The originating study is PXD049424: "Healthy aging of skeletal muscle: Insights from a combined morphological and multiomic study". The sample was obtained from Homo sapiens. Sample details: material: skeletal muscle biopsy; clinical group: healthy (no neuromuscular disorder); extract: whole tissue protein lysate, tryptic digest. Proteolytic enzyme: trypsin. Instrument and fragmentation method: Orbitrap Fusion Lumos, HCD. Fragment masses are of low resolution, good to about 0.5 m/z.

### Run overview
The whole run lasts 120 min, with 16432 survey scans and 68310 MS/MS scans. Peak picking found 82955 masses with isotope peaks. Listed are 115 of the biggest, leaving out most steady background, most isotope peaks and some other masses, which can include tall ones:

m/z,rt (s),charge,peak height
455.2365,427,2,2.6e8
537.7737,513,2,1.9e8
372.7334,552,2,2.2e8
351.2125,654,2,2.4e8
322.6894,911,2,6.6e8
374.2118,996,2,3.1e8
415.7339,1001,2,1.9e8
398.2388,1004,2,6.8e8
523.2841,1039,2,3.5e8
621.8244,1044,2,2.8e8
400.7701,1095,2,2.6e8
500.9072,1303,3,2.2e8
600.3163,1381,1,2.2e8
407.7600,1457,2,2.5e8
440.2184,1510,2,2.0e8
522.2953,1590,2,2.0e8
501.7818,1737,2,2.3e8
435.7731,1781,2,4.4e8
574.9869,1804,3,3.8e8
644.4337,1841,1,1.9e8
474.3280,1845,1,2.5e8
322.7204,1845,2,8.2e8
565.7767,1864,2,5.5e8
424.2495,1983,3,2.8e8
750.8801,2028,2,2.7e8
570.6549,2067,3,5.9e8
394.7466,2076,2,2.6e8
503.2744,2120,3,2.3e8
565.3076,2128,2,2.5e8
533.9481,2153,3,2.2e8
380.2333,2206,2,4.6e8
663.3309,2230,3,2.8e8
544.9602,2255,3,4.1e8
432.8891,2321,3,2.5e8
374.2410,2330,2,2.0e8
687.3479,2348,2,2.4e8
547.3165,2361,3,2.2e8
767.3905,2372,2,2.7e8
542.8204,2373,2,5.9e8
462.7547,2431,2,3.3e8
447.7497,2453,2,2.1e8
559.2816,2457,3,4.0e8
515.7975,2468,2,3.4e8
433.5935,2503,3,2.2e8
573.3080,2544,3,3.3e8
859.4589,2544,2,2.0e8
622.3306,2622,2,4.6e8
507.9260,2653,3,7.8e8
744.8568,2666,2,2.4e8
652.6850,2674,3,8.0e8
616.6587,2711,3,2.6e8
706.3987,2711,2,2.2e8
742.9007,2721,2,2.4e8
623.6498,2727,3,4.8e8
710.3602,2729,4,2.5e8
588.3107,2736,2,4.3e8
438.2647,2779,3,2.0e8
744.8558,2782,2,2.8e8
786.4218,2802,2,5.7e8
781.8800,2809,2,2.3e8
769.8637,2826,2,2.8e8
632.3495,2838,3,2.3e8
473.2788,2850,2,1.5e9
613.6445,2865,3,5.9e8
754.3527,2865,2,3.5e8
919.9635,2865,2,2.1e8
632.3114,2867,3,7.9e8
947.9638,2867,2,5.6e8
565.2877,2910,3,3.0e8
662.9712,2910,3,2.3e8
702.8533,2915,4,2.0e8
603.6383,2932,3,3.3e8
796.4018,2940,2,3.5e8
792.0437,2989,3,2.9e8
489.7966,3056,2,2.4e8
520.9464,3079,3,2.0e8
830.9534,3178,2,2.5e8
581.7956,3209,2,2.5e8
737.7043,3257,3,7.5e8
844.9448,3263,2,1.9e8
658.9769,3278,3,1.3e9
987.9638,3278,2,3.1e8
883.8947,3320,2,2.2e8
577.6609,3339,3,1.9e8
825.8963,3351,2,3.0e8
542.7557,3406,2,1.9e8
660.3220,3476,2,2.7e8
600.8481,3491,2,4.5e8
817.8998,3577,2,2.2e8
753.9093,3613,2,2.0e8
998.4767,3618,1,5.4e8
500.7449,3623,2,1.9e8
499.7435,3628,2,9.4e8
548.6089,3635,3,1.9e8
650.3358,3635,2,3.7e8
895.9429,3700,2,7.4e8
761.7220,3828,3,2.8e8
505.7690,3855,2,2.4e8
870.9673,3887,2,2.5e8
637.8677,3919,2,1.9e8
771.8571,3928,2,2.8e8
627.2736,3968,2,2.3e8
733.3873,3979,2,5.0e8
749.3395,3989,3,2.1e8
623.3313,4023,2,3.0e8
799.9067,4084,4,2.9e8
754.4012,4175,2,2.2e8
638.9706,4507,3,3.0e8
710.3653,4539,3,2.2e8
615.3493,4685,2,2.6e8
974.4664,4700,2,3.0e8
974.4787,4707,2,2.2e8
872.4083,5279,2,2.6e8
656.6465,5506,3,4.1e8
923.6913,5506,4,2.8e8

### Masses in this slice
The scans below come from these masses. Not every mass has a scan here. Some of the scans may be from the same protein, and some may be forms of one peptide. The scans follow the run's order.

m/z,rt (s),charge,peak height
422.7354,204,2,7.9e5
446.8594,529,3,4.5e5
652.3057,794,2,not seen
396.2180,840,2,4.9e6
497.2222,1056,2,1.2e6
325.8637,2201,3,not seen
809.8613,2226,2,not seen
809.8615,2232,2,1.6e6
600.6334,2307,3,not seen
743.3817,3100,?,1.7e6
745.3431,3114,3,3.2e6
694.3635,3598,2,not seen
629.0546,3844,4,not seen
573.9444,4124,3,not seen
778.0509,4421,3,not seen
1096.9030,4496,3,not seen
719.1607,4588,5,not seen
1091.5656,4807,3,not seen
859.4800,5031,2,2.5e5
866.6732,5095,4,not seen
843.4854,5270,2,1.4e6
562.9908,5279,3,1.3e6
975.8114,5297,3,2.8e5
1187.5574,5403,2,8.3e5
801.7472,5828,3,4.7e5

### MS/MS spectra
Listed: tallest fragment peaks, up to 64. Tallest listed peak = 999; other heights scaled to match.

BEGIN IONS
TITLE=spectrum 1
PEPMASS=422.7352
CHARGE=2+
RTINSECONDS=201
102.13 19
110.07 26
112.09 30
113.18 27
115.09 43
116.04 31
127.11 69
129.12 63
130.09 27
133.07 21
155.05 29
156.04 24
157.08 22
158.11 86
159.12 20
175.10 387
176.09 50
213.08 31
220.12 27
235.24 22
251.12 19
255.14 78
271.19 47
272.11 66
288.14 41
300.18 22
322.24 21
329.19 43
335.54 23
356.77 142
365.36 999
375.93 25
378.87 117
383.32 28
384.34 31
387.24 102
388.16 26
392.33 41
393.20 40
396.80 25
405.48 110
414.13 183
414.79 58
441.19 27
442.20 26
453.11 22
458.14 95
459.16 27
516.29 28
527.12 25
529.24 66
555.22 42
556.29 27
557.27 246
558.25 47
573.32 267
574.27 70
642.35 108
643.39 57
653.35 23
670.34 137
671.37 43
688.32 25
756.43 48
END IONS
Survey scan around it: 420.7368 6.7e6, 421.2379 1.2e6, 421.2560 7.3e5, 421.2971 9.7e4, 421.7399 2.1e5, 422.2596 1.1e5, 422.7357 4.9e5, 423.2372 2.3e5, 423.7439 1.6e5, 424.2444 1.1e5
First choice: DRGEVIR, 0.99
Protein: Titin (TTN, Q8WZ42)
Marked peaks:
365.36: y(6) 2+
175.10: y(1)
573.32: y(5)
557.27: b(5)
670.34: b(6)
642.35: a(6)
387.24: y(3)
458.14: b(4)
158.11: y(1)-NH3
255.14: b(2)-NH3
574.27: y(5) isotope
529.24: a(5)
272.11: b(2)
271.19: y(2)-NH3
558.25: b(5) isotope
329.19: b(3)
671.37: b(6) isotope
288.14: y(2)
516.29: y(4)
441.19: b(4)-NH3
459.16: b(4) isotope
388.16: y(3) isotope
653.35: b(6)-NH3

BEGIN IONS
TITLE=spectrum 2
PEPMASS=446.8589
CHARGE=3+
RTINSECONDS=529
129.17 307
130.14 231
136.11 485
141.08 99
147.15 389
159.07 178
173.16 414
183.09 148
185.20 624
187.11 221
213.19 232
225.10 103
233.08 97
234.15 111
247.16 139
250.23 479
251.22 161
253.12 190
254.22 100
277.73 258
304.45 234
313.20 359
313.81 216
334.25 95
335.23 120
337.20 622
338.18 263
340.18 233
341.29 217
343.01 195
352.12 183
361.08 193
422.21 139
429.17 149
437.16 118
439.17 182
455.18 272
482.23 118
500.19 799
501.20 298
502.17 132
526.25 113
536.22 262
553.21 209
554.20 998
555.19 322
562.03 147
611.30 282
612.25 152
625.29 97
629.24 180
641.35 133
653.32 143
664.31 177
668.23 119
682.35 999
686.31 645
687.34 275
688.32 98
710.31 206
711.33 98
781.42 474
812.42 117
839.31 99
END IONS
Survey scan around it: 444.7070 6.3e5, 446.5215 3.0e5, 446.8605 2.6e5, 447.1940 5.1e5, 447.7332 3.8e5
First choice: VDHSDVGEYSCK, 0.90
Protein: Titin (TTN, Q8WZ42)
Marked peaks:
554.20: b(5)
500.19: y(4)
686.31: y(6)
337.20: y(3)
136.11: immonium Y
250.23: y(2)
147.15: y(1)
555.19: b(5) isotope
129.17: y(1)-H2O
501.20: y(4) isotope
611.30: y(5)-H2O or y(11)-H2O 2+
687.34: y(6) isotope
536.22: b(5)-H2O or b(10)-H2O 2+
277.73: b(5) 2+
187.11: a(2)
710.31: b(7)
352.12: b(3)
439.17: b(4)
629.24: y(5)
653.32: b(6)
482.23: y(4)-H2O
526.25: a(5)
839.31: b(8)
711.33: b(7) isotope
233.08: y(2)-NH3

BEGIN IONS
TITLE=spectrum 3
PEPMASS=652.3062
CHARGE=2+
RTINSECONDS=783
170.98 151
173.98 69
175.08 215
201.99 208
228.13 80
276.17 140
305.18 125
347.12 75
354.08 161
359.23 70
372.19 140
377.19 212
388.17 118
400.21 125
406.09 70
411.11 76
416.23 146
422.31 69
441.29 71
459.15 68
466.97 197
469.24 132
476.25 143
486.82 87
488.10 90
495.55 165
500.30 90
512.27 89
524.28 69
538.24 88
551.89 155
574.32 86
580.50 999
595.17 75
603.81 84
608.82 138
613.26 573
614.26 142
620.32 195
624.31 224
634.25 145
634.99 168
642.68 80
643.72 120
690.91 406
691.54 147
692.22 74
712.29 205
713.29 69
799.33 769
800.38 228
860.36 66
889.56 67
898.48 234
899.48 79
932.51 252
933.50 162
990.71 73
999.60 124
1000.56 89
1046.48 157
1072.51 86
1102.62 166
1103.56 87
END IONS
First choice: SNCTVSVHVSDR, 0.90
Protein: Titin (TTN, Q8WZ42)
Marked peaks:
799.33: y(7)
613.26: y(5)
898.48: y(8)
800.38: y(7) isotope
175.08: y(1)
377.19: y(3)
201.99: b(2)
712.29: y(6)
1102.62: y(10)
551.89: y(10) 2+
476.25: y(4)
614.26: y(5) isotope
608.82: y(11) 2+
400.21: y(7) 2+
305.18: b(3)
999.60: y(9)
388.17: b(4)-H2O
488.10: b(5)-NH3
500.30: y(9) 2+
1000.56: y(9) isotope
1103.56: y(10) isotope
595.17: y(5)-H2O
359.23: y(3)-H2O
406.09: b(4)
713.29: y(6) isotope
173.98: a(2)
459.15: y(4)-NH3

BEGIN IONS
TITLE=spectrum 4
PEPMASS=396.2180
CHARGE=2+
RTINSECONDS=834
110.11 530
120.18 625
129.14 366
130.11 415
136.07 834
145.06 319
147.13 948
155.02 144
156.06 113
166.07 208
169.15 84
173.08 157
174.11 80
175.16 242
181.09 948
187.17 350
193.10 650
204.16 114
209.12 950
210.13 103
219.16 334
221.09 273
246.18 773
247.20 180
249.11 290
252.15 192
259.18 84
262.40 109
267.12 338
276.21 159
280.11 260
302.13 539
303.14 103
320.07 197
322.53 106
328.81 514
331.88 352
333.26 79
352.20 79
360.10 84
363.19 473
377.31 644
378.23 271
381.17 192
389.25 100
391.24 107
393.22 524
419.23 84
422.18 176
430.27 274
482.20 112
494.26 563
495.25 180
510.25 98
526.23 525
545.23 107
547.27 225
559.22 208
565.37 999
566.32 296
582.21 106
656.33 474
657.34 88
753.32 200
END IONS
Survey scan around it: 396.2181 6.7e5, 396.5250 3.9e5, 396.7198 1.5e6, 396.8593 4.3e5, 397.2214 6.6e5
First choice: EPATFVK, 0.99
Protein: Titin (TTN, Q8WZ42)
Marked peaks:
565.37: y(5)
209.12: b(2)-H2O
147.13: y(1)
246.18: y(2)
120.18: immonium F
494.26: y(4)
393.22: y(3)
129.14: y(1)-H2O
331.88: y(6) 2+
566.32: y(5) isotope
280.11: b(3)-H2O
381.17: b(4)-H2O
495.25: y(4) isotope

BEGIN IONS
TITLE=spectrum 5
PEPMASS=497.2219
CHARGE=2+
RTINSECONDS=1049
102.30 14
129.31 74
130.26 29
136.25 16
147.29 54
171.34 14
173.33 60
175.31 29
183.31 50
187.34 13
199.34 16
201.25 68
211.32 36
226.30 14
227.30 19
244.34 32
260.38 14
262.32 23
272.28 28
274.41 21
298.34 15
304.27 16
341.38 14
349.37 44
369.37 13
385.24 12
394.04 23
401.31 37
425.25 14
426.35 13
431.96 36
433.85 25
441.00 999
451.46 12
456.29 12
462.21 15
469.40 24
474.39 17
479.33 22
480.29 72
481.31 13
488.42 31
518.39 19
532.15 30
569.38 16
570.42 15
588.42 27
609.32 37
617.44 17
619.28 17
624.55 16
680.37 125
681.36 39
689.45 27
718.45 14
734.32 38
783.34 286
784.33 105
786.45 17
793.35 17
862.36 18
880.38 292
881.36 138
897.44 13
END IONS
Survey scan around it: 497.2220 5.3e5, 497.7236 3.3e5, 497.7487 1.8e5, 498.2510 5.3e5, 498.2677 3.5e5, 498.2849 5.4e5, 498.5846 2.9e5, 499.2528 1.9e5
First choice: IPCAEMSDK, 0.90
Protein: Titin (TTN, Q8WZ42)
Marked peaks:
441.00: y(8) 2+
880.38: y(8)
783.34: y(7)
881.36: y(8) isotope
680.37: y(6)
784.33: y(7) isotope
480.29: y(4)
147.29: y(1)
183.31: a(2)
349.37: y(3)
681.36: y(6) isotope
609.32: y(5)
211.32: b(2)
488.42: p-H2O 2+
262.32: y(2)
481.31: y(4) isotope

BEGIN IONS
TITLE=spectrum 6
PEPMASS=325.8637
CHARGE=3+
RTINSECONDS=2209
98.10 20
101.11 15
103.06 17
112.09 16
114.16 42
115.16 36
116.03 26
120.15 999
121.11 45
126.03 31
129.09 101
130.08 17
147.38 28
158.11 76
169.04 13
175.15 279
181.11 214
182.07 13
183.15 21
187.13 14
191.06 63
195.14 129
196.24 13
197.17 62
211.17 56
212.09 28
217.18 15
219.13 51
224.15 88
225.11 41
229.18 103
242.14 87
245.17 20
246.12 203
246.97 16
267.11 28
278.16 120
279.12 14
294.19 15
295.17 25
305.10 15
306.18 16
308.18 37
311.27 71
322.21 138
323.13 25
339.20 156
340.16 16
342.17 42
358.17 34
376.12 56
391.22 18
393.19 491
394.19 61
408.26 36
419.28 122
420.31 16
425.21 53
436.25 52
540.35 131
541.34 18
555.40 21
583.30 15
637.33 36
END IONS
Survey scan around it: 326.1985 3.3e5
First choice: KLPPFFAR, 0.99
Protein: Titin (TTN, Q8WZ42)
Marked peaks:
120.15: immonium F
393.19: y(3)
175.15: y(1)
246.12: y(2)
339.20: b(3)
322.21: b(3)-NH3
540.35: y(4)
419.28: b(4)-NH3
229.18: y(2)-NH3
224.15: b(2)-H2O
242.14: b(2)
158.11: y(1)-NH3
311.27: a(3)
394.19: y(3) isotope
436.25: b(4)
637.33: y(5)
541.34: y(4) isotope
420.31: b(4)-NH3 isotope

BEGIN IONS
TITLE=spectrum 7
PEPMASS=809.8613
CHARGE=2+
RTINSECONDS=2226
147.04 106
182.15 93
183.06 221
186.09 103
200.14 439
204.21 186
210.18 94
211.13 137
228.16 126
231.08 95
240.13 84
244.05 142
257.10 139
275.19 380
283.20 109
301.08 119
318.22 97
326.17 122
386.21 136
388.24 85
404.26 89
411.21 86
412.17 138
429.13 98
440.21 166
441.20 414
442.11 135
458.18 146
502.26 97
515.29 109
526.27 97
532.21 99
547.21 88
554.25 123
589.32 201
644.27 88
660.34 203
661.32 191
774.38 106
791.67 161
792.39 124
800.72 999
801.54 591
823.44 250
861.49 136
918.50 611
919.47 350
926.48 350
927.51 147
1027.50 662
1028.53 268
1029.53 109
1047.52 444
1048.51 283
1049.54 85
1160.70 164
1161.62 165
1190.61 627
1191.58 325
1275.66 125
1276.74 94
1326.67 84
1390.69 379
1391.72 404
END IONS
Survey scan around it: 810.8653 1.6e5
First choice: GDAGQYTCYASNIAGK, 0.90
Protein: Titin (TTN, Q8WZ42)
Marked peaks:
800.72: p-H2O 2+
1027.50: y(10)
1190.61: y(11)
275.19: y(3)
926.48: y(9)
1191.58: y(11) isotope
1028.53: y(10) isotope
823.44: y(8)
660.34: y(7)
589.32: y(6)
204.21: y(2)
927.51: y(9) isotope
244.05: b(3)
257.10: y(3)-H2O
412.17: b(5)-NH3
301.08: b(4)
283.20: b(4)-H2O
147.04: y(1)
186.09: y(2)-H2O
429.13: b(5)
502.26: y(5)
411.21: b(5)-H2O
388.24: y(4)

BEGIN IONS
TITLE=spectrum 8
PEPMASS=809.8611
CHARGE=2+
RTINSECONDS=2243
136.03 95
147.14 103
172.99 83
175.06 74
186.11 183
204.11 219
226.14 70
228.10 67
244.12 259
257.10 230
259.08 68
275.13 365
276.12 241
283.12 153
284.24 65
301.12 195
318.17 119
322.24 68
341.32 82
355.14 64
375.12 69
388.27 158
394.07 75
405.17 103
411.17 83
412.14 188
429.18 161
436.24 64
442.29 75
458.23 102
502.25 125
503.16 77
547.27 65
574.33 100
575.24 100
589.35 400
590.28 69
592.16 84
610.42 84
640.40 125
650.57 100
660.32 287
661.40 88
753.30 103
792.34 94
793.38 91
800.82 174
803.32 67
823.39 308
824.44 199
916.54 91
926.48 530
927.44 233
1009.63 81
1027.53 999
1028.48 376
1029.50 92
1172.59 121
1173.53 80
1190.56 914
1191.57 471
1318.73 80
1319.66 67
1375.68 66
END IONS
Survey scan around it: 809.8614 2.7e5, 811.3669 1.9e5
Same precursor as scan 7 and at about the same time. Recurring here: scan 7's y(4), y(5), y(6), y(7), y(8), y(9), y(10) and y(11).
First choice: GDAGQYTCYASNIAGK, 0.90
Protein: Titin (TTN, Q8WZ42)
Marked peaks:
1027.53: y(10)
1190.56: y(11)
926.48: y(9)
1191.57: y(11) isotope
589.35: y(6)
1028.48: y(10) isotope
275.13: y(3)
823.39: y(8)
660.32: y(7)
244.12: b(3)
927.44: y(9) isotope
257.10: y(3)-H2O
204.11: y(2)
824.44: y(8) isotope
301.12: b(4)
412.14: b(5)-NH3
186.11: y(2)-H2O
800.82: p-H2O 2+
429.18: b(5)
388.27: y(4)
283.12: b(4)-H2O
502.25: y(5)
1172.59: y(11)-H2O
147.14: y(1)
574.33: b(6)-H2O
136.03: immonium Y
661.40: y(7) isotope
592.16: b(6)
172.99: b(2)
411.17: b(5)-H2O
1318.73: y(12)
226.14: b(3)-H2O
590.28: y(6) isotope
1319.66: y(12) isotope
1375.68: y(13)

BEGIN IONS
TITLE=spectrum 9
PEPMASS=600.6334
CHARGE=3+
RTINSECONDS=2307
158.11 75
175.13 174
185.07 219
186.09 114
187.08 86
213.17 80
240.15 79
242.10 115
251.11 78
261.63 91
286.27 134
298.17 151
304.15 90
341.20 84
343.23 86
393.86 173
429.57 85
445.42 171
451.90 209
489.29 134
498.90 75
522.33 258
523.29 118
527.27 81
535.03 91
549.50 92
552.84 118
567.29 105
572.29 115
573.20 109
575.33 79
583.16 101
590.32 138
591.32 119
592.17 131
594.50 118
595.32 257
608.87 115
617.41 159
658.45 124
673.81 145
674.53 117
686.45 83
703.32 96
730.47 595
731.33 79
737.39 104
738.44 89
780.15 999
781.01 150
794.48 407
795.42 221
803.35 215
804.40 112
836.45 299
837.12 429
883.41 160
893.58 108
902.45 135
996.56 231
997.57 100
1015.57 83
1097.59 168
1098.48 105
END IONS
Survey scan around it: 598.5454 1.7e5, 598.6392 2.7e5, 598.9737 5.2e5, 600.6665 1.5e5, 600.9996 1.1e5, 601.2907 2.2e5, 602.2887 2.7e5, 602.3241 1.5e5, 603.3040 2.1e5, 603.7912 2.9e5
First choice: PGGNYTITCVGNTPHLR, 0.90
Protein: Titin (TTN, Q8WZ42)
Marked peaks:
794.48: y(7)
522.33: y(4)
996.56: y(9)
795.42: y(7) isotope
175.13: y(1)
393.86: b(8)-H2O 2+
445.42: b(9)-H2O 2+
1097.59: y(10)
298.17: a(4)
590.32: b(6)
489.29: b(5)
523.29: y(4) isotope
572.29: b(6)-H2O
893.58: y(8)
1098.48: y(10) isotope
737.39: y(6)
997.57: y(9) isotope
703.32: b(7)
549.50: y(10) 2+ or y(15) 3+
213.17: y(3) 2+
498.90: y(9) 2+
158.11: y(1)-NH3

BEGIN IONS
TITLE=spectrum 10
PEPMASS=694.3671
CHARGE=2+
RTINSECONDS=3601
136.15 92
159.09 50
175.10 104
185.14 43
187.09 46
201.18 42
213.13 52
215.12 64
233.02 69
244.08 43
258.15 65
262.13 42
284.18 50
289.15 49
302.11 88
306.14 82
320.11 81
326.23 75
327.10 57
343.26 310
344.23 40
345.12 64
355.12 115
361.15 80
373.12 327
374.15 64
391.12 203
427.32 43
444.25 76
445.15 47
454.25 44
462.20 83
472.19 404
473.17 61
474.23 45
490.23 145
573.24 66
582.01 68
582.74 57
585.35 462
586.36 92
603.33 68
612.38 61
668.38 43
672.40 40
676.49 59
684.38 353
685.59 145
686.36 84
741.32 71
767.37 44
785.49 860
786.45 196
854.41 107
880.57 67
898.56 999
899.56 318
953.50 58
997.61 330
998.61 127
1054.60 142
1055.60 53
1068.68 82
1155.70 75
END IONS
First choice: ECSAVLTVLEPAR, 0.90
Protein: Titin (TTN, Q8WZ42)
Marked peaks:
898.56: y(8)
785.49: y(7)
585.35: y(5)
472.19: y(4) or b(5)-H2O
684.38: y(6)
997.61: y(9)
373.12: b(4)-H2O
899.56: y(8) isotope
343.26: y(3)
391.12: b(4)
786.45: y(7) isotope
490.23: b(5)
998.61: y(9) isotope
175.10: y(1)
586.36: y(5) isotope
302.11: b(3)-H2O
462.20: a(5)
1068.68: y(10)
320.11: b(3)
1155.70: y(11)
326.23: y(3)-NH3
233.02: b(2)
603.33: b(6)
880.57: y(8)-H2O
215.12: b(2)-H2O
767.37: y(7)-H2O
454.25: y(4)-H2O

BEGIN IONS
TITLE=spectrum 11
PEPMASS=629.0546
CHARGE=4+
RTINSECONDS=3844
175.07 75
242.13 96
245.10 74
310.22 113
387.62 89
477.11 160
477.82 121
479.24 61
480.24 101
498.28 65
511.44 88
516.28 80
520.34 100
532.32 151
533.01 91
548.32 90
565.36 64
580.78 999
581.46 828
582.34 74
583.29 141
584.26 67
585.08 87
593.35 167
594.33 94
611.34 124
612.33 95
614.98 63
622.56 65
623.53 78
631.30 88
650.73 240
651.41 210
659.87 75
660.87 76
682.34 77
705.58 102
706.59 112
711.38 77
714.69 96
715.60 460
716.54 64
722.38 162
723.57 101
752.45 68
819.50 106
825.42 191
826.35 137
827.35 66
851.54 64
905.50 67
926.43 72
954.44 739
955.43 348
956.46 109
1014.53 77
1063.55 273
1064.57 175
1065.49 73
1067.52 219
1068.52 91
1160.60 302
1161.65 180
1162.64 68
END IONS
First choice: GADVHLECELQGTPPFHVSWYK, 0.90
Protein: Titin (TTN, Q8WZ42)
Marked peaks:
580.78: y(9) 2+
954.44: b(9)
955.43: b(9) isotope
1160.60: y(9)
1063.55: y(8)
1067.52: b(10)
825.42: b(8)
1161.65: y(9) isotope
1064.57: y(8) isotope
593.35: b(6)
722.38: b(7)
532.32: y(8) 2+
583.29: y(4)
611.34: b(17) 3+
477.82: b(9) 2+
310.22: y(2)
819.50: y(6)
480.24: b(5)
1068.52: b(10) isotope
631.30: y(10) 2+
682.34: y(5)
659.87: y(11) 2+
926.43: a(9)
584.26: y(4) isotope
479.24: y(3)-NH3

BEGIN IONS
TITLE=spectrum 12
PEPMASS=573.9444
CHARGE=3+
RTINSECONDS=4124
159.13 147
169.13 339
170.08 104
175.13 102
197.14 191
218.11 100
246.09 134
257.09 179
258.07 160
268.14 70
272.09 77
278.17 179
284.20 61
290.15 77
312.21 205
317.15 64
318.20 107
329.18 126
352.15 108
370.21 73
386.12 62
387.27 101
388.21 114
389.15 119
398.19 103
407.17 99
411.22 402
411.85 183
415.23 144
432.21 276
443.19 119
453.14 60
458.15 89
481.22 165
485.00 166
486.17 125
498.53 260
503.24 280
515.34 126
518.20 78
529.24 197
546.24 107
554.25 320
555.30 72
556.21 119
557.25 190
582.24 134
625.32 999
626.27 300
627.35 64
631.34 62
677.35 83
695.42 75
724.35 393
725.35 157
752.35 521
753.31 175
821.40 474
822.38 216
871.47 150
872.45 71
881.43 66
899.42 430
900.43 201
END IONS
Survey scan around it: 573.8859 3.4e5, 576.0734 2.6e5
First choice: DVHETLGFPVAFECR, 0.90
Protein: Titin (TTN, Q8WZ42)
Marked peaks:
625.32: y(5)
752.35: b(7)
821.40: y(7)
899.42: b(8)
411.22: y(7) 2+
724.35: y(6)
554.25: y(4)
626.27: y(5) isotope
822.38: y(7) isotope
900.43: b(8) isotope
197.14: b(2)-H2O
278.17: y(2)
485.00: y(8) 2+
481.22: b(4)
725.35: y(6) isotope
582.24: b(5)
389.15: y(3)-H2O
352.15: b(3)
175.13: y(1)
407.17: y(3)
677.35: b(6)-H2O
695.42: b(6)
555.30: y(4) isotope
881.43: b(8)-H2O
453.14: a(4)

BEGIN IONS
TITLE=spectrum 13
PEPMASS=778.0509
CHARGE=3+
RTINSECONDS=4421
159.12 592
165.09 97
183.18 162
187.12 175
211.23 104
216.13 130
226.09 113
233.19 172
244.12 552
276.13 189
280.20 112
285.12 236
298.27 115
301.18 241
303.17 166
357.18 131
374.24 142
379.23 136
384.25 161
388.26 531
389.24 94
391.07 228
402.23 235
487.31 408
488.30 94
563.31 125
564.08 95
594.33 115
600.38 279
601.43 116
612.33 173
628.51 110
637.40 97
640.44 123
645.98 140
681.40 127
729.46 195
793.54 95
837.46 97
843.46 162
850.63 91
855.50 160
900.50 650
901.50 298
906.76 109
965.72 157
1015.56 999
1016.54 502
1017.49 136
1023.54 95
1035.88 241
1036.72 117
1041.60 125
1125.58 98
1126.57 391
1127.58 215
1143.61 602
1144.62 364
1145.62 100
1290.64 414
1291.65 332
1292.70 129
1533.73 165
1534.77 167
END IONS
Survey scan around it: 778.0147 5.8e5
First choice: VSGSAPISVGWFQDGNEIVSGPK as its M+1 isotope, 0.40 / VSGSAPISVGWFQ(deam)DGNEIVSGPK, 0.30 / VSGSAPISVGWFQDGN(deam)EIVSGPK, 0.10
Protein: Titin (TTN, Q8WZ42), if the peptide is right
Marked peaks (top candidate):
1015.56: y(10)
900.50: y(9)
1143.61: y(11)
159.12: immonium W
244.12: b(3) or y(2)
388.26: y(4)
1016.54: y(10) isotope
1290.64: y(12)
487.31: y(5)
1126.57: y(11)-NH3
1144.62: y(11) isotope
1291.65: y(12) isotope
901.50: y(9) isotope
600.38: y(6)
301.18: y(3)
402.23: b(5)
1127.58: y(11)-NH3 isotope
729.46: y(7)
187.12: b(2)
612.33: b(7)
1534.77: y(14) isotope
303.17: a(4)
1533.73: y(14)
843.46: y(8)
384.25: b(5)-H2O
855.50: b(10)
965.72: y(18) 2+
374.24: a(5)
645.98: y(12) 2+
216.13: a(3)
681.40: b(8)-H2O
563.31: y(11)-H2O 2+
1041.60: b(11)
601.43: y(6) isotope
594.33: b(7)-H2O
226.09: b(3)-H2O or y(2)-H2O
1125.58: y(11)-H2O
837.46: b(10)-H2O
1023.54: b(11)-H2O
389.24: y(4) isotope
488.30: y(5) isotope

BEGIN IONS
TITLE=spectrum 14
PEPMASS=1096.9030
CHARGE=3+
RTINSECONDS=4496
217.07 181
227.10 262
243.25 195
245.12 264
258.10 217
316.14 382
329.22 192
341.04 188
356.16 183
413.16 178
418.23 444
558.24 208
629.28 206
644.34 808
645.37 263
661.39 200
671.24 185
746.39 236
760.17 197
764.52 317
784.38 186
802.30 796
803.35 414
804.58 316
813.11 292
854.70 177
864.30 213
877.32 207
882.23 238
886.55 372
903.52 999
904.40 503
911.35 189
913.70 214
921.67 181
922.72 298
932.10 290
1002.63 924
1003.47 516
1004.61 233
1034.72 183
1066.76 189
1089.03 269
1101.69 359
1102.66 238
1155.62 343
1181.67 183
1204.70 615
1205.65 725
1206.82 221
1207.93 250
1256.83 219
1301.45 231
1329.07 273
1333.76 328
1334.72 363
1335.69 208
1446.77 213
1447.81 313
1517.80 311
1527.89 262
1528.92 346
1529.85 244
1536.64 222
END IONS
First choice: IIEKPEPM[+15.9949]TVTTGNPFALECVVTGTPELSAK, 0.90
Protein: Titin (TTN, Q8WZ42)
Marked peaks:
903.52: y(9)
1002.63: y(10)
644.34: y(6)
802.30: y(8)
1204.70: y(12)
1003.47: y(10) isotope
904.40: y(9) isotope
418.23: y(4)
803.35: y(8) isotope
886.55: b(16) 2+
1101.69: y(11)
1333.76: y(13)
764.52: b(14) 2+
1517.80: y(15)
813.11: b(15) 2+
645.37: y(6) isotope
227.10: b(2)
1102.66: y(11) isotope
1536.64: b(29) 2+
1446.77: y(14)
784.38: y(8)-H2O
356.16: b(3)

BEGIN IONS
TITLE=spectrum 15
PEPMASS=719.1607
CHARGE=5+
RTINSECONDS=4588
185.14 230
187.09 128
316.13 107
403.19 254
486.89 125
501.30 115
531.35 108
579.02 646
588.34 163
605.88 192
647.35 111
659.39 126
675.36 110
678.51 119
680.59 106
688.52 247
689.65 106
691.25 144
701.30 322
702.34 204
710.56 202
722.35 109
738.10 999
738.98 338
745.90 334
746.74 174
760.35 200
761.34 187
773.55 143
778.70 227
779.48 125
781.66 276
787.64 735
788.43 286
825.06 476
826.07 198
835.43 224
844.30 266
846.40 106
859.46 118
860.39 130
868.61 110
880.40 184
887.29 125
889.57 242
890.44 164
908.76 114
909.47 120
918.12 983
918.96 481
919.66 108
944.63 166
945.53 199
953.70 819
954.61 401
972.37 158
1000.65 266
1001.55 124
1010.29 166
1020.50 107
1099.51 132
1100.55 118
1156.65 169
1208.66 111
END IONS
First choice: KSPFFDIKPVSIDVIAGESADFECHVTGAQPMR, 0.90
Protein: Titin (TTN, Q8WZ42)
Marked peaks:
738.10: b(13) 2+
918.12: y(17) 2+
953.70: y(18) 2+
787.64: b(14) 2+
825.06: y(15) 2+
745.90: y(13) 2+
844.30: b(15) 2+
403.19: y(3)
688.52: y(12) 2+
889.57: y(16) 2+
835.43: b(7)
760.35: y(7)
945.53: b(8)-H2O
1010.29: y(19) 2+
1099.51: y(10)
659.39: y(6)
859.46: y(8)
722.35: b(6)
531.35: y(4)
680.59: b(12) 2+

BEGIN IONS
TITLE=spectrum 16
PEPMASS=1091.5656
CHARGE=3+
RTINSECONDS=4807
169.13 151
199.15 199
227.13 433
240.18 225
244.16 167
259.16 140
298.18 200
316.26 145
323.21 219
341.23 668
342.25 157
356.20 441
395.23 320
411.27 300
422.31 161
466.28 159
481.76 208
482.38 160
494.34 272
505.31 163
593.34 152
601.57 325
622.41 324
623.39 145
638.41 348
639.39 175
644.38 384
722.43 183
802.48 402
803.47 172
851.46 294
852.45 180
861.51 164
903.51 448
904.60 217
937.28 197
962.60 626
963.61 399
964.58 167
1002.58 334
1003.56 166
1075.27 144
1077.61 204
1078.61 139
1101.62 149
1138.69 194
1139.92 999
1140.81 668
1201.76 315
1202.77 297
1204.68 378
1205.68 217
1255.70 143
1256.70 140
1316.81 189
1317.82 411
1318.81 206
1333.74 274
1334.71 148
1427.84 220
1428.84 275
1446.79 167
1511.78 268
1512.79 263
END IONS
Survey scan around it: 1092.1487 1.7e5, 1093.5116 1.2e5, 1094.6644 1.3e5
Against scan 14, this peptide measures about 16.01 Da lighter. The peaks in common include that scan's y(6), y(8), y(9), y(10), y(11), y(12), y(13) and y(14).
First choice: IIEKPEPMTVTTGNPFALECVVTGTPELSAK, 0.90
Protein: Titin (TTN, Q8WZ42)
Marked peaks:
903.51: y(9)
356.20: b(3)
227.13: b(2)
802.48: y(8)
644.38: y(6)
1204.68: y(12)
1002.58: y(10)
1333.74: y(13)
1511.78: b(14)
1512.79: b(14) isotope
1205.68: y(12) isotope
904.60: y(9) isotope
1077.61: b(20)-H2O 2+
199.15: a(2)
1138.69: b(10)
803.47: y(8) isotope
1446.79: y(14)
1003.56: y(10) isotope
466.28: b(4)-H2O
1101.62: y(11)
1334.71: y(13) isotope
1255.70: b(24)-H2O 2+

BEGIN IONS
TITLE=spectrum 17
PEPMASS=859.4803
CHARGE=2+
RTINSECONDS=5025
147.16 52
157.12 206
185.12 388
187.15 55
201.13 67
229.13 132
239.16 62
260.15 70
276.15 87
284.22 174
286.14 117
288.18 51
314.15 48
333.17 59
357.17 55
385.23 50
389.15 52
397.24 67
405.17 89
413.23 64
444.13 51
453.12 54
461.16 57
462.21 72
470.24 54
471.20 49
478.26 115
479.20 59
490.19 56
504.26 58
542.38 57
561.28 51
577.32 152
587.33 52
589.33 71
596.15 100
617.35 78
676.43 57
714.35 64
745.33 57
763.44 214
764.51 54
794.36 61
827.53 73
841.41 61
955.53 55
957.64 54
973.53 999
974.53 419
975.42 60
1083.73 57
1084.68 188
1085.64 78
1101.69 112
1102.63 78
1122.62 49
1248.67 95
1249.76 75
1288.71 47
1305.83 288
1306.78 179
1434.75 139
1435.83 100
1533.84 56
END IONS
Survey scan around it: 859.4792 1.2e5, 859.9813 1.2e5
First choice: AIVEGFQPISVVW(diox)LK, 0.90
Protein: Titin (TTN, Q8WZ42)
Marked peaks:
973.53: y(8)
974.53: y(8) isotope
185.12: b(2)
1305.83: y(11)
763.44: y(6)
157.12: a(2)
1084.68: y(9)-NH3
1306.78: y(11) isotope
284.22: b(3)
577.32: y(4)
1434.75: y(12)
478.26: y(3)
1101.69: y(9)
1435.83: y(12) isotope
1248.67: y(10)
617.35: b(6)
1102.63: y(9) isotope
1085.64: y(9)-NH3 isotope
1249.76: y(10) isotope
589.33: a(6)
260.15: y(2)
413.23: b(4)
1083.73: y(9)-H2O
676.43: y(5)
461.16: y(3)-NH3
1533.84: y(13)
470.24: b(5)
764.51: y(6) isotope
147.16: y(1)
385.23: a(4)
1288.71: y(11)-NH3

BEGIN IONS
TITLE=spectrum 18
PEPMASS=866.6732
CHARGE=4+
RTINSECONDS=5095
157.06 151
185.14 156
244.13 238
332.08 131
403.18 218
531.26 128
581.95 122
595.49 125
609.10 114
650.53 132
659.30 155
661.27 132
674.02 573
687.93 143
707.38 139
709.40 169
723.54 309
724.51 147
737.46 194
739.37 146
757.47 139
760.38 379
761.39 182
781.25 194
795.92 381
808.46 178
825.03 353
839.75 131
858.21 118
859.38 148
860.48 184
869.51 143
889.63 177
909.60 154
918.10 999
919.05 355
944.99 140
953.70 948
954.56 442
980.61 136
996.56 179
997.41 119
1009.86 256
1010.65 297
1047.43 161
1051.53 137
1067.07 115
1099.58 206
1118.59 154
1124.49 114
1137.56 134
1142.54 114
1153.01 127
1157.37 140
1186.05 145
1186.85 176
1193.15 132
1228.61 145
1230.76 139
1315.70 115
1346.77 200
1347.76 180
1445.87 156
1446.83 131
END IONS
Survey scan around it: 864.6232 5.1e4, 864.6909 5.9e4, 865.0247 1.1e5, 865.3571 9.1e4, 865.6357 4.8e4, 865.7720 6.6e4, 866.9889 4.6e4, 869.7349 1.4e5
Against scan 15, the neutral mass is about 128.10 Da lighter. The peaks in common include scan 15's y(7), y(8), y(10), y(15) 2+, y(16) 2+, y(17) 2+, y(18) 2+ and y(19) 2+. Moved by the same mass, divided by the ion's charge: that scan's b(7) to 707.38 (b(6) here), b(14) 2+ to 723.54 (b(13) 2+ here).
First choice: SPFFDIKPVSIDVIAGESADFECHVTGAQPMR, 0.90
Protein: Titin (TTN, Q8WZ42)
Marked peaks:
918.10: y(17) 2+
953.70: y(18) 2+
674.02: b(12) 2+ or y(19) 3+
760.38: y(7)
825.03: y(15) 2+
723.54: b(13) 2+
1009.86: y(19) 2+
403.18: y(3)
1099.58: y(10)
1346.77: b(12)
761.39: y(7) isotope
1347.76: b(12) isotope
996.56: y(9)
889.63: y(16) 2+
185.14: b(2)
1445.87: b(13)
659.30: y(6)
1118.59: b(10) or b(21) 2+
157.06: a(2) or y(1)-H2O
859.38: y(8)
1228.61: y(11)
707.38: b(6)
1446.83: b(13) isotope
332.08: b(3)
531.26: y(4)
997.41: y(9) isotope

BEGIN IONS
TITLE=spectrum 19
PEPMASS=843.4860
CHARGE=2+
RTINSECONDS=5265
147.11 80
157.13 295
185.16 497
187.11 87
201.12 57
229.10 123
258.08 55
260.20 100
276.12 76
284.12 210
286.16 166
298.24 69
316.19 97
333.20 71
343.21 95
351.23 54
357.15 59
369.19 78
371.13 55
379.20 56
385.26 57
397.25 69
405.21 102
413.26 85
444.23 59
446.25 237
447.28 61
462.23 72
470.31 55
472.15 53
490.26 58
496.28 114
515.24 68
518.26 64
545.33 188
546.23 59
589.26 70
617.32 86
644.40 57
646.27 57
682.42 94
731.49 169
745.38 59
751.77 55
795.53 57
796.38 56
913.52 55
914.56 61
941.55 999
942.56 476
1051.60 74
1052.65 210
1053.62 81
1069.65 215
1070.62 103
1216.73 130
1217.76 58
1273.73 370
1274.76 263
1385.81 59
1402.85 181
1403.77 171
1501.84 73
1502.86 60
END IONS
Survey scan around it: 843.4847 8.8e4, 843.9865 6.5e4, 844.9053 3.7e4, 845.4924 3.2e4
Compared with scan 17, this peptide measures about 31.99 Da lighter. The peaks in common include scan 17's b(2), b(3), b(4), b(5), b(6), y(1) and y(2). Shifted by that mass: scan 17's y(3) to 446.25, y(4) to 545.33, y(5) to 644.40, y(6) to 731.49, y(8) to 941.55.
First choice: AIVEGFQPISVVWLK, 0.99
Protein: Titin (TTN, Q8WZ42)
Marked peaks:
941.55: y(8)
185.16: b(2)
942.56: y(8) isotope
1273.73: y(11)
157.13: a(2)
1274.76: y(11) isotope
446.25: y(3)
1069.65: y(9)
1052.65: y(9)-NH3
284.12: b(3)
545.33: y(4)
1402.85: y(12)
1403.77: y(12) isotope
731.49: y(6)
1216.73: y(10)
1070.62: y(9) isotope
260.20: y(2)
617.32: b(6)
413.26: b(4)
1053.62: y(9)-NH3 isotope
147.11: y(1)
1051.60: y(9)-H2O
1501.84: y(13)
589.26: a(6)
447.28: y(3) isotope
1502.86: y(13) isotope
546.23: y(4) isotope
745.38: b(7)
1385.81: y(12)-NH3
1217.76: y(10) isotope
644.40: y(5)
385.26: a(4)
470.31: b(5)

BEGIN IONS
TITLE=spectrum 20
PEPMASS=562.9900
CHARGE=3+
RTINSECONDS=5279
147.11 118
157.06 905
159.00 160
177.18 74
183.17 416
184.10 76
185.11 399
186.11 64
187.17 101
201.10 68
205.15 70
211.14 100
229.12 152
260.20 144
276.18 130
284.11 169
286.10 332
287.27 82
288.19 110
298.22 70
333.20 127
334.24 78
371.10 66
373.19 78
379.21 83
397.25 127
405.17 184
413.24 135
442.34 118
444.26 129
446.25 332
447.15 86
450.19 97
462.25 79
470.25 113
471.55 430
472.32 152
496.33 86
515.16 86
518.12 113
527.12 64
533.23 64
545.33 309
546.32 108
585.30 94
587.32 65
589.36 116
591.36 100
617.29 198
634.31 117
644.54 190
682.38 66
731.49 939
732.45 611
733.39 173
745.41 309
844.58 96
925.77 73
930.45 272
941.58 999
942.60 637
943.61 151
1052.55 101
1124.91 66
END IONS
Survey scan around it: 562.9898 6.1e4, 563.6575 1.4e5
First choice: AIVEGFQPISVVWLK as its M+1 isotope, 0.90
Protein: Titin (TTN, Q8WZ42)
Marked peaks:
941.58: y(8)
731.49: y(6)
157.06: a(2)
942.60: y(8) isotope
471.55: y(8) 2+
185.11: b(2)
446.25: y(3)
745.41: b(7)
545.33: y(4)
617.29: b(6)
644.54: y(5)
284.11: b(3)
159.00: immonium W
260.20: y(2)
413.24: b(4)
147.11: y(1)
589.36: a(6)
470.25: b(5)
546.32: y(4) isotope
844.58: y(7)
447.15: y(3) isotope
462.25: y(8)-H2O 2+
373.19: b(7) 2+

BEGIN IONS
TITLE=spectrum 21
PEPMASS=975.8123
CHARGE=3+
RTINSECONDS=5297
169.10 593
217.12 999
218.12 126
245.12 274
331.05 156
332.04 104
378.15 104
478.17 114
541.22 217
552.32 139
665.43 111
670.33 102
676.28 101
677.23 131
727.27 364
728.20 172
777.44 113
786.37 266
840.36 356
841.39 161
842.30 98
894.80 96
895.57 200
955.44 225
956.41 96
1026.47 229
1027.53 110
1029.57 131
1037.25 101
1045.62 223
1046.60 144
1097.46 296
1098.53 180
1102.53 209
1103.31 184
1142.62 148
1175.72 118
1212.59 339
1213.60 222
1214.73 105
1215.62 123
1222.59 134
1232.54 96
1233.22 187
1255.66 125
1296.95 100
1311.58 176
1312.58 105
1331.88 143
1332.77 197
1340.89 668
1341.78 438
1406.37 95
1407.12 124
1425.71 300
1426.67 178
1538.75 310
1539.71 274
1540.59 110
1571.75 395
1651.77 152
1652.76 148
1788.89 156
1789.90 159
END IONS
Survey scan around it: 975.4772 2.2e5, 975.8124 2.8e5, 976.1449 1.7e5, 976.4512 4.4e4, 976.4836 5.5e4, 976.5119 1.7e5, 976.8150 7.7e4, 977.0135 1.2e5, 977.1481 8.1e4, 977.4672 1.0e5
First choice: IMSENFLTSIHILNVDAADIGEYQCK as its M+1 isotope, 0.90
Protein: Titin (TTN, Q8WZ42)
Marked peaks:
217.12: a(2)
1340.89: y(24) 2+
727.27: y(6)
840.36: y(7)
1212.59: y(11)
1538.75: y(14)
1425.71: y(13)
1097.46: y(10)
245.12: b(2)
1539.71: y(14) isotope
1026.47: y(9)
955.44: y(8)
1045.62: y(19) 2+
1213.60: y(11) isotope
541.22: y(4)
1102.53: y(20) 2+
1098.53: y(10) isotope
1426.67: y(13) isotope
1311.58: y(12)
728.20: y(6) isotope
841.39: y(7) isotope
1789.90: y(16) isotope
1788.89: y(16)
1651.77: y(15)
1652.76: y(15) isotope
1331.88: y(24)-H2O 2+
1255.66: b(11)-H2O
1175.72: y(21) 2+
478.17: y(8) 2+
1027.53: y(9) isotope
1312.58: y(12) isotope
378.15: y(3)
670.33: y(5)
1296.95: y(23) 2+
1232.54: y(22) 2+
956.41: y(8) isotope
1406.37: y(25) 2+

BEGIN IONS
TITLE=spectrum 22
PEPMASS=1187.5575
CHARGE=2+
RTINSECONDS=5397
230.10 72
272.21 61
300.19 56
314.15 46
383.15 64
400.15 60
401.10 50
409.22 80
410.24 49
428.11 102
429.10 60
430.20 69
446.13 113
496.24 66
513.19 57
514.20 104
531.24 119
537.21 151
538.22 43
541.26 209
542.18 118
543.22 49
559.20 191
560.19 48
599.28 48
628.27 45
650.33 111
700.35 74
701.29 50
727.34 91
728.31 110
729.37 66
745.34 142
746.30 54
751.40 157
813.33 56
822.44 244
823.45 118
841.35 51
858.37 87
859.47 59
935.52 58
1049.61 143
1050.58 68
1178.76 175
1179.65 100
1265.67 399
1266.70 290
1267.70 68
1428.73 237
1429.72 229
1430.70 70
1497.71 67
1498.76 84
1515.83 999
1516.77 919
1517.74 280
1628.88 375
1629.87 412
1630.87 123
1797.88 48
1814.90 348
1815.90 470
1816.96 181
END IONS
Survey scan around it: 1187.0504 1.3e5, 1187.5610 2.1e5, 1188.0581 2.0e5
First choice: ESDNIWISYSENIATLQFSR as its M+1 isotope, 0.25 / ESDNIWISYSEN(deam)IATLQFSR, 0.20
The extra dalton could be deamidation or an isotope peak.
Protein: Titin (TTN, Q8WZ42), if the peptide is right
Marked peaks (top candidate):
1515.83: y(13)
1516.77: y(13) isotope
1815.90: y(15) isotope
1629.87: y(14) isotope
1265.67: y(11)
1628.88: y(14)
1814.90: y(15)
1266.70: y(11) isotope
822.44: y(7)
1428.73: y(12)
1429.72: y(12) isotope
541.26: b(5)-H2O
559.20: b(5)
751.40: y(6)
537.21: y(4)
1049.61: y(9)
745.34: b(6)
531.24: a(5)
823.45: y(7) isotope
446.13: b(4)
650.33: y(5)
728.31: b(6)-NH3
428.11: b(4)-H2O
727.34: b(6)-H2O
858.37: b(7)
1498.76: y(13)-NH3
409.22: y(3)
1050.58: y(9) isotope
1497.71: y(13)-H2O
729.37: b(6)-NH3 isotope
859.47: b(7) isotope
935.52: y(8)
746.30: b(6) isotope
841.35: b(7)-NH3
1797.88: y(15)-NH3
560.19: b(5) isotope
314.15: b(3)-H2O
538.22: y(4) isotope

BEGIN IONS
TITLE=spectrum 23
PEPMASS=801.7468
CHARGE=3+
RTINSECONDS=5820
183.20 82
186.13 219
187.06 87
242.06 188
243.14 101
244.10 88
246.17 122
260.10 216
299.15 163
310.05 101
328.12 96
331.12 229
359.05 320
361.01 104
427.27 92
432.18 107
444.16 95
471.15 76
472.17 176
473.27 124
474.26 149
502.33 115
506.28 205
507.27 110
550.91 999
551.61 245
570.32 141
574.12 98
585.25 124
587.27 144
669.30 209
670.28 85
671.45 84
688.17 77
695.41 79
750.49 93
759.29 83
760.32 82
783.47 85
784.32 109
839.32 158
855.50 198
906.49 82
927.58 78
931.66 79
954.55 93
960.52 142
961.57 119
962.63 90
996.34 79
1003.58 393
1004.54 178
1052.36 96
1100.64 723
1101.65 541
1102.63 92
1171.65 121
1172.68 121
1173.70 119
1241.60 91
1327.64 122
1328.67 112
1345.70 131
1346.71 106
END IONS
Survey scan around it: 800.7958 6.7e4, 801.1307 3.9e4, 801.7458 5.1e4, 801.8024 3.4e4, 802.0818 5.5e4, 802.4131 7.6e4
First choice: GSDVILQCEISGTPPFEVVWVK, 0.90
Protein: Titin (TTN, Q8WZ42)
Marked peaks:
550.91: y(9) 2+
1100.64: y(9)
1101.65: y(9) isotope
1003.58: y(8)
359.05: b(4)
331.12: a(4)
260.10: b(3)
242.06: b(3)-H2O
1004.54: y(8) isotope
472.17: b(5)
1345.70: y(12)
585.25: b(6)
246.17: y(2)
502.33: y(8) 2+
432.18: y(3)
1346.71: y(12) isotope
1241.60: y(11)-NH3
759.29: y(6)
906.49: y(7)
695.41: b(7)-H2O
927.58: b(9)-H2O

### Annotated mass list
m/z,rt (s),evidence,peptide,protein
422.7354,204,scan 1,DRGEVIR,TTN
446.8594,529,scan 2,VDHSDVGEYSCK,TTN
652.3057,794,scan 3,SNCTVSVHVSDR,TTN
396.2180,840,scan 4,EPATFVK,TTN
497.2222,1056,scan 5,IPCAEMSDK,TTN
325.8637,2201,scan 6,KLPPFFAR,TTN
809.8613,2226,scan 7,GDAGQYTCYASNIAGK,TTN
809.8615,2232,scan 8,GDAGQYTCYASNIAGK,TTN
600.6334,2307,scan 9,PGGNYTITCVGNTPHLR,TTN
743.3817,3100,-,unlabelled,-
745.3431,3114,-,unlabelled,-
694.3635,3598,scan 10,ECSAVLTVLEPAR,TTN
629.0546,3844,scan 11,GADVHLECELQGTPPFHVSWYK,TTN
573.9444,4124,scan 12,DVHETLGFPVAFECR,TTN
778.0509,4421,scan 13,VSGSAPISVGWFQDGNEIVSGPK as its M+1 isotope (only a guess),"TTN, if the peptide is right"
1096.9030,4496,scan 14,IIEKPEPM[+15.9949]TVTTGNPFALECVVTGTPELSAK,TTN
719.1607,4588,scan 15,KSPFFDIKPVSIDVIAGESADFECHVTGAQPMR,TTN
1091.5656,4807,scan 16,IIEKPEPMTVTTGNPFALECVVTGTPELSAK,TTN
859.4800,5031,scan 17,AIVEGFQPISVVW(diox)LK,TTN
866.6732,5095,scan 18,SPFFDIKPVSIDVIAGESADFECHVTGAQPMR,TTN
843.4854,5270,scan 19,AIVEGFQPISVVWLK,TTN
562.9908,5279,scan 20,AIVEGFQPISVVWLK as its M+1 isotope,TTN
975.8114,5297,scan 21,IMSENFLTSIHILNVDAADIGEYQCK as its M+1 isotope,TTN
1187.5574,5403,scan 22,ESDNIWISYSENIATLQFSR as its M+1 isotope (only a guess),"TTN, if the peptide is right"
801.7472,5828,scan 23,GSDVILQCEISGTPPFEVVWVK,TTN

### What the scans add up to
- Scans 1, 2, 3, 4, 5, 6, 7, 8, 9, 10, 11, 12, 14, 15, 16, 17, 18, 19, 20, 21 and 23: 17 peptides of Titin (TTN, Q8WZ42). These scans cover residues 7196-7228, 7240-7256, 7399-7420, 7499-7520, 7561-7604, 7631-7639, 7653-7664, 7852-7858, 8009-8020, 8040-8047, 8051-8065, 8204-8219, 8340-8361 and 8374-8399 of its 34350 residues. Scans 13 and 22 may belong here too.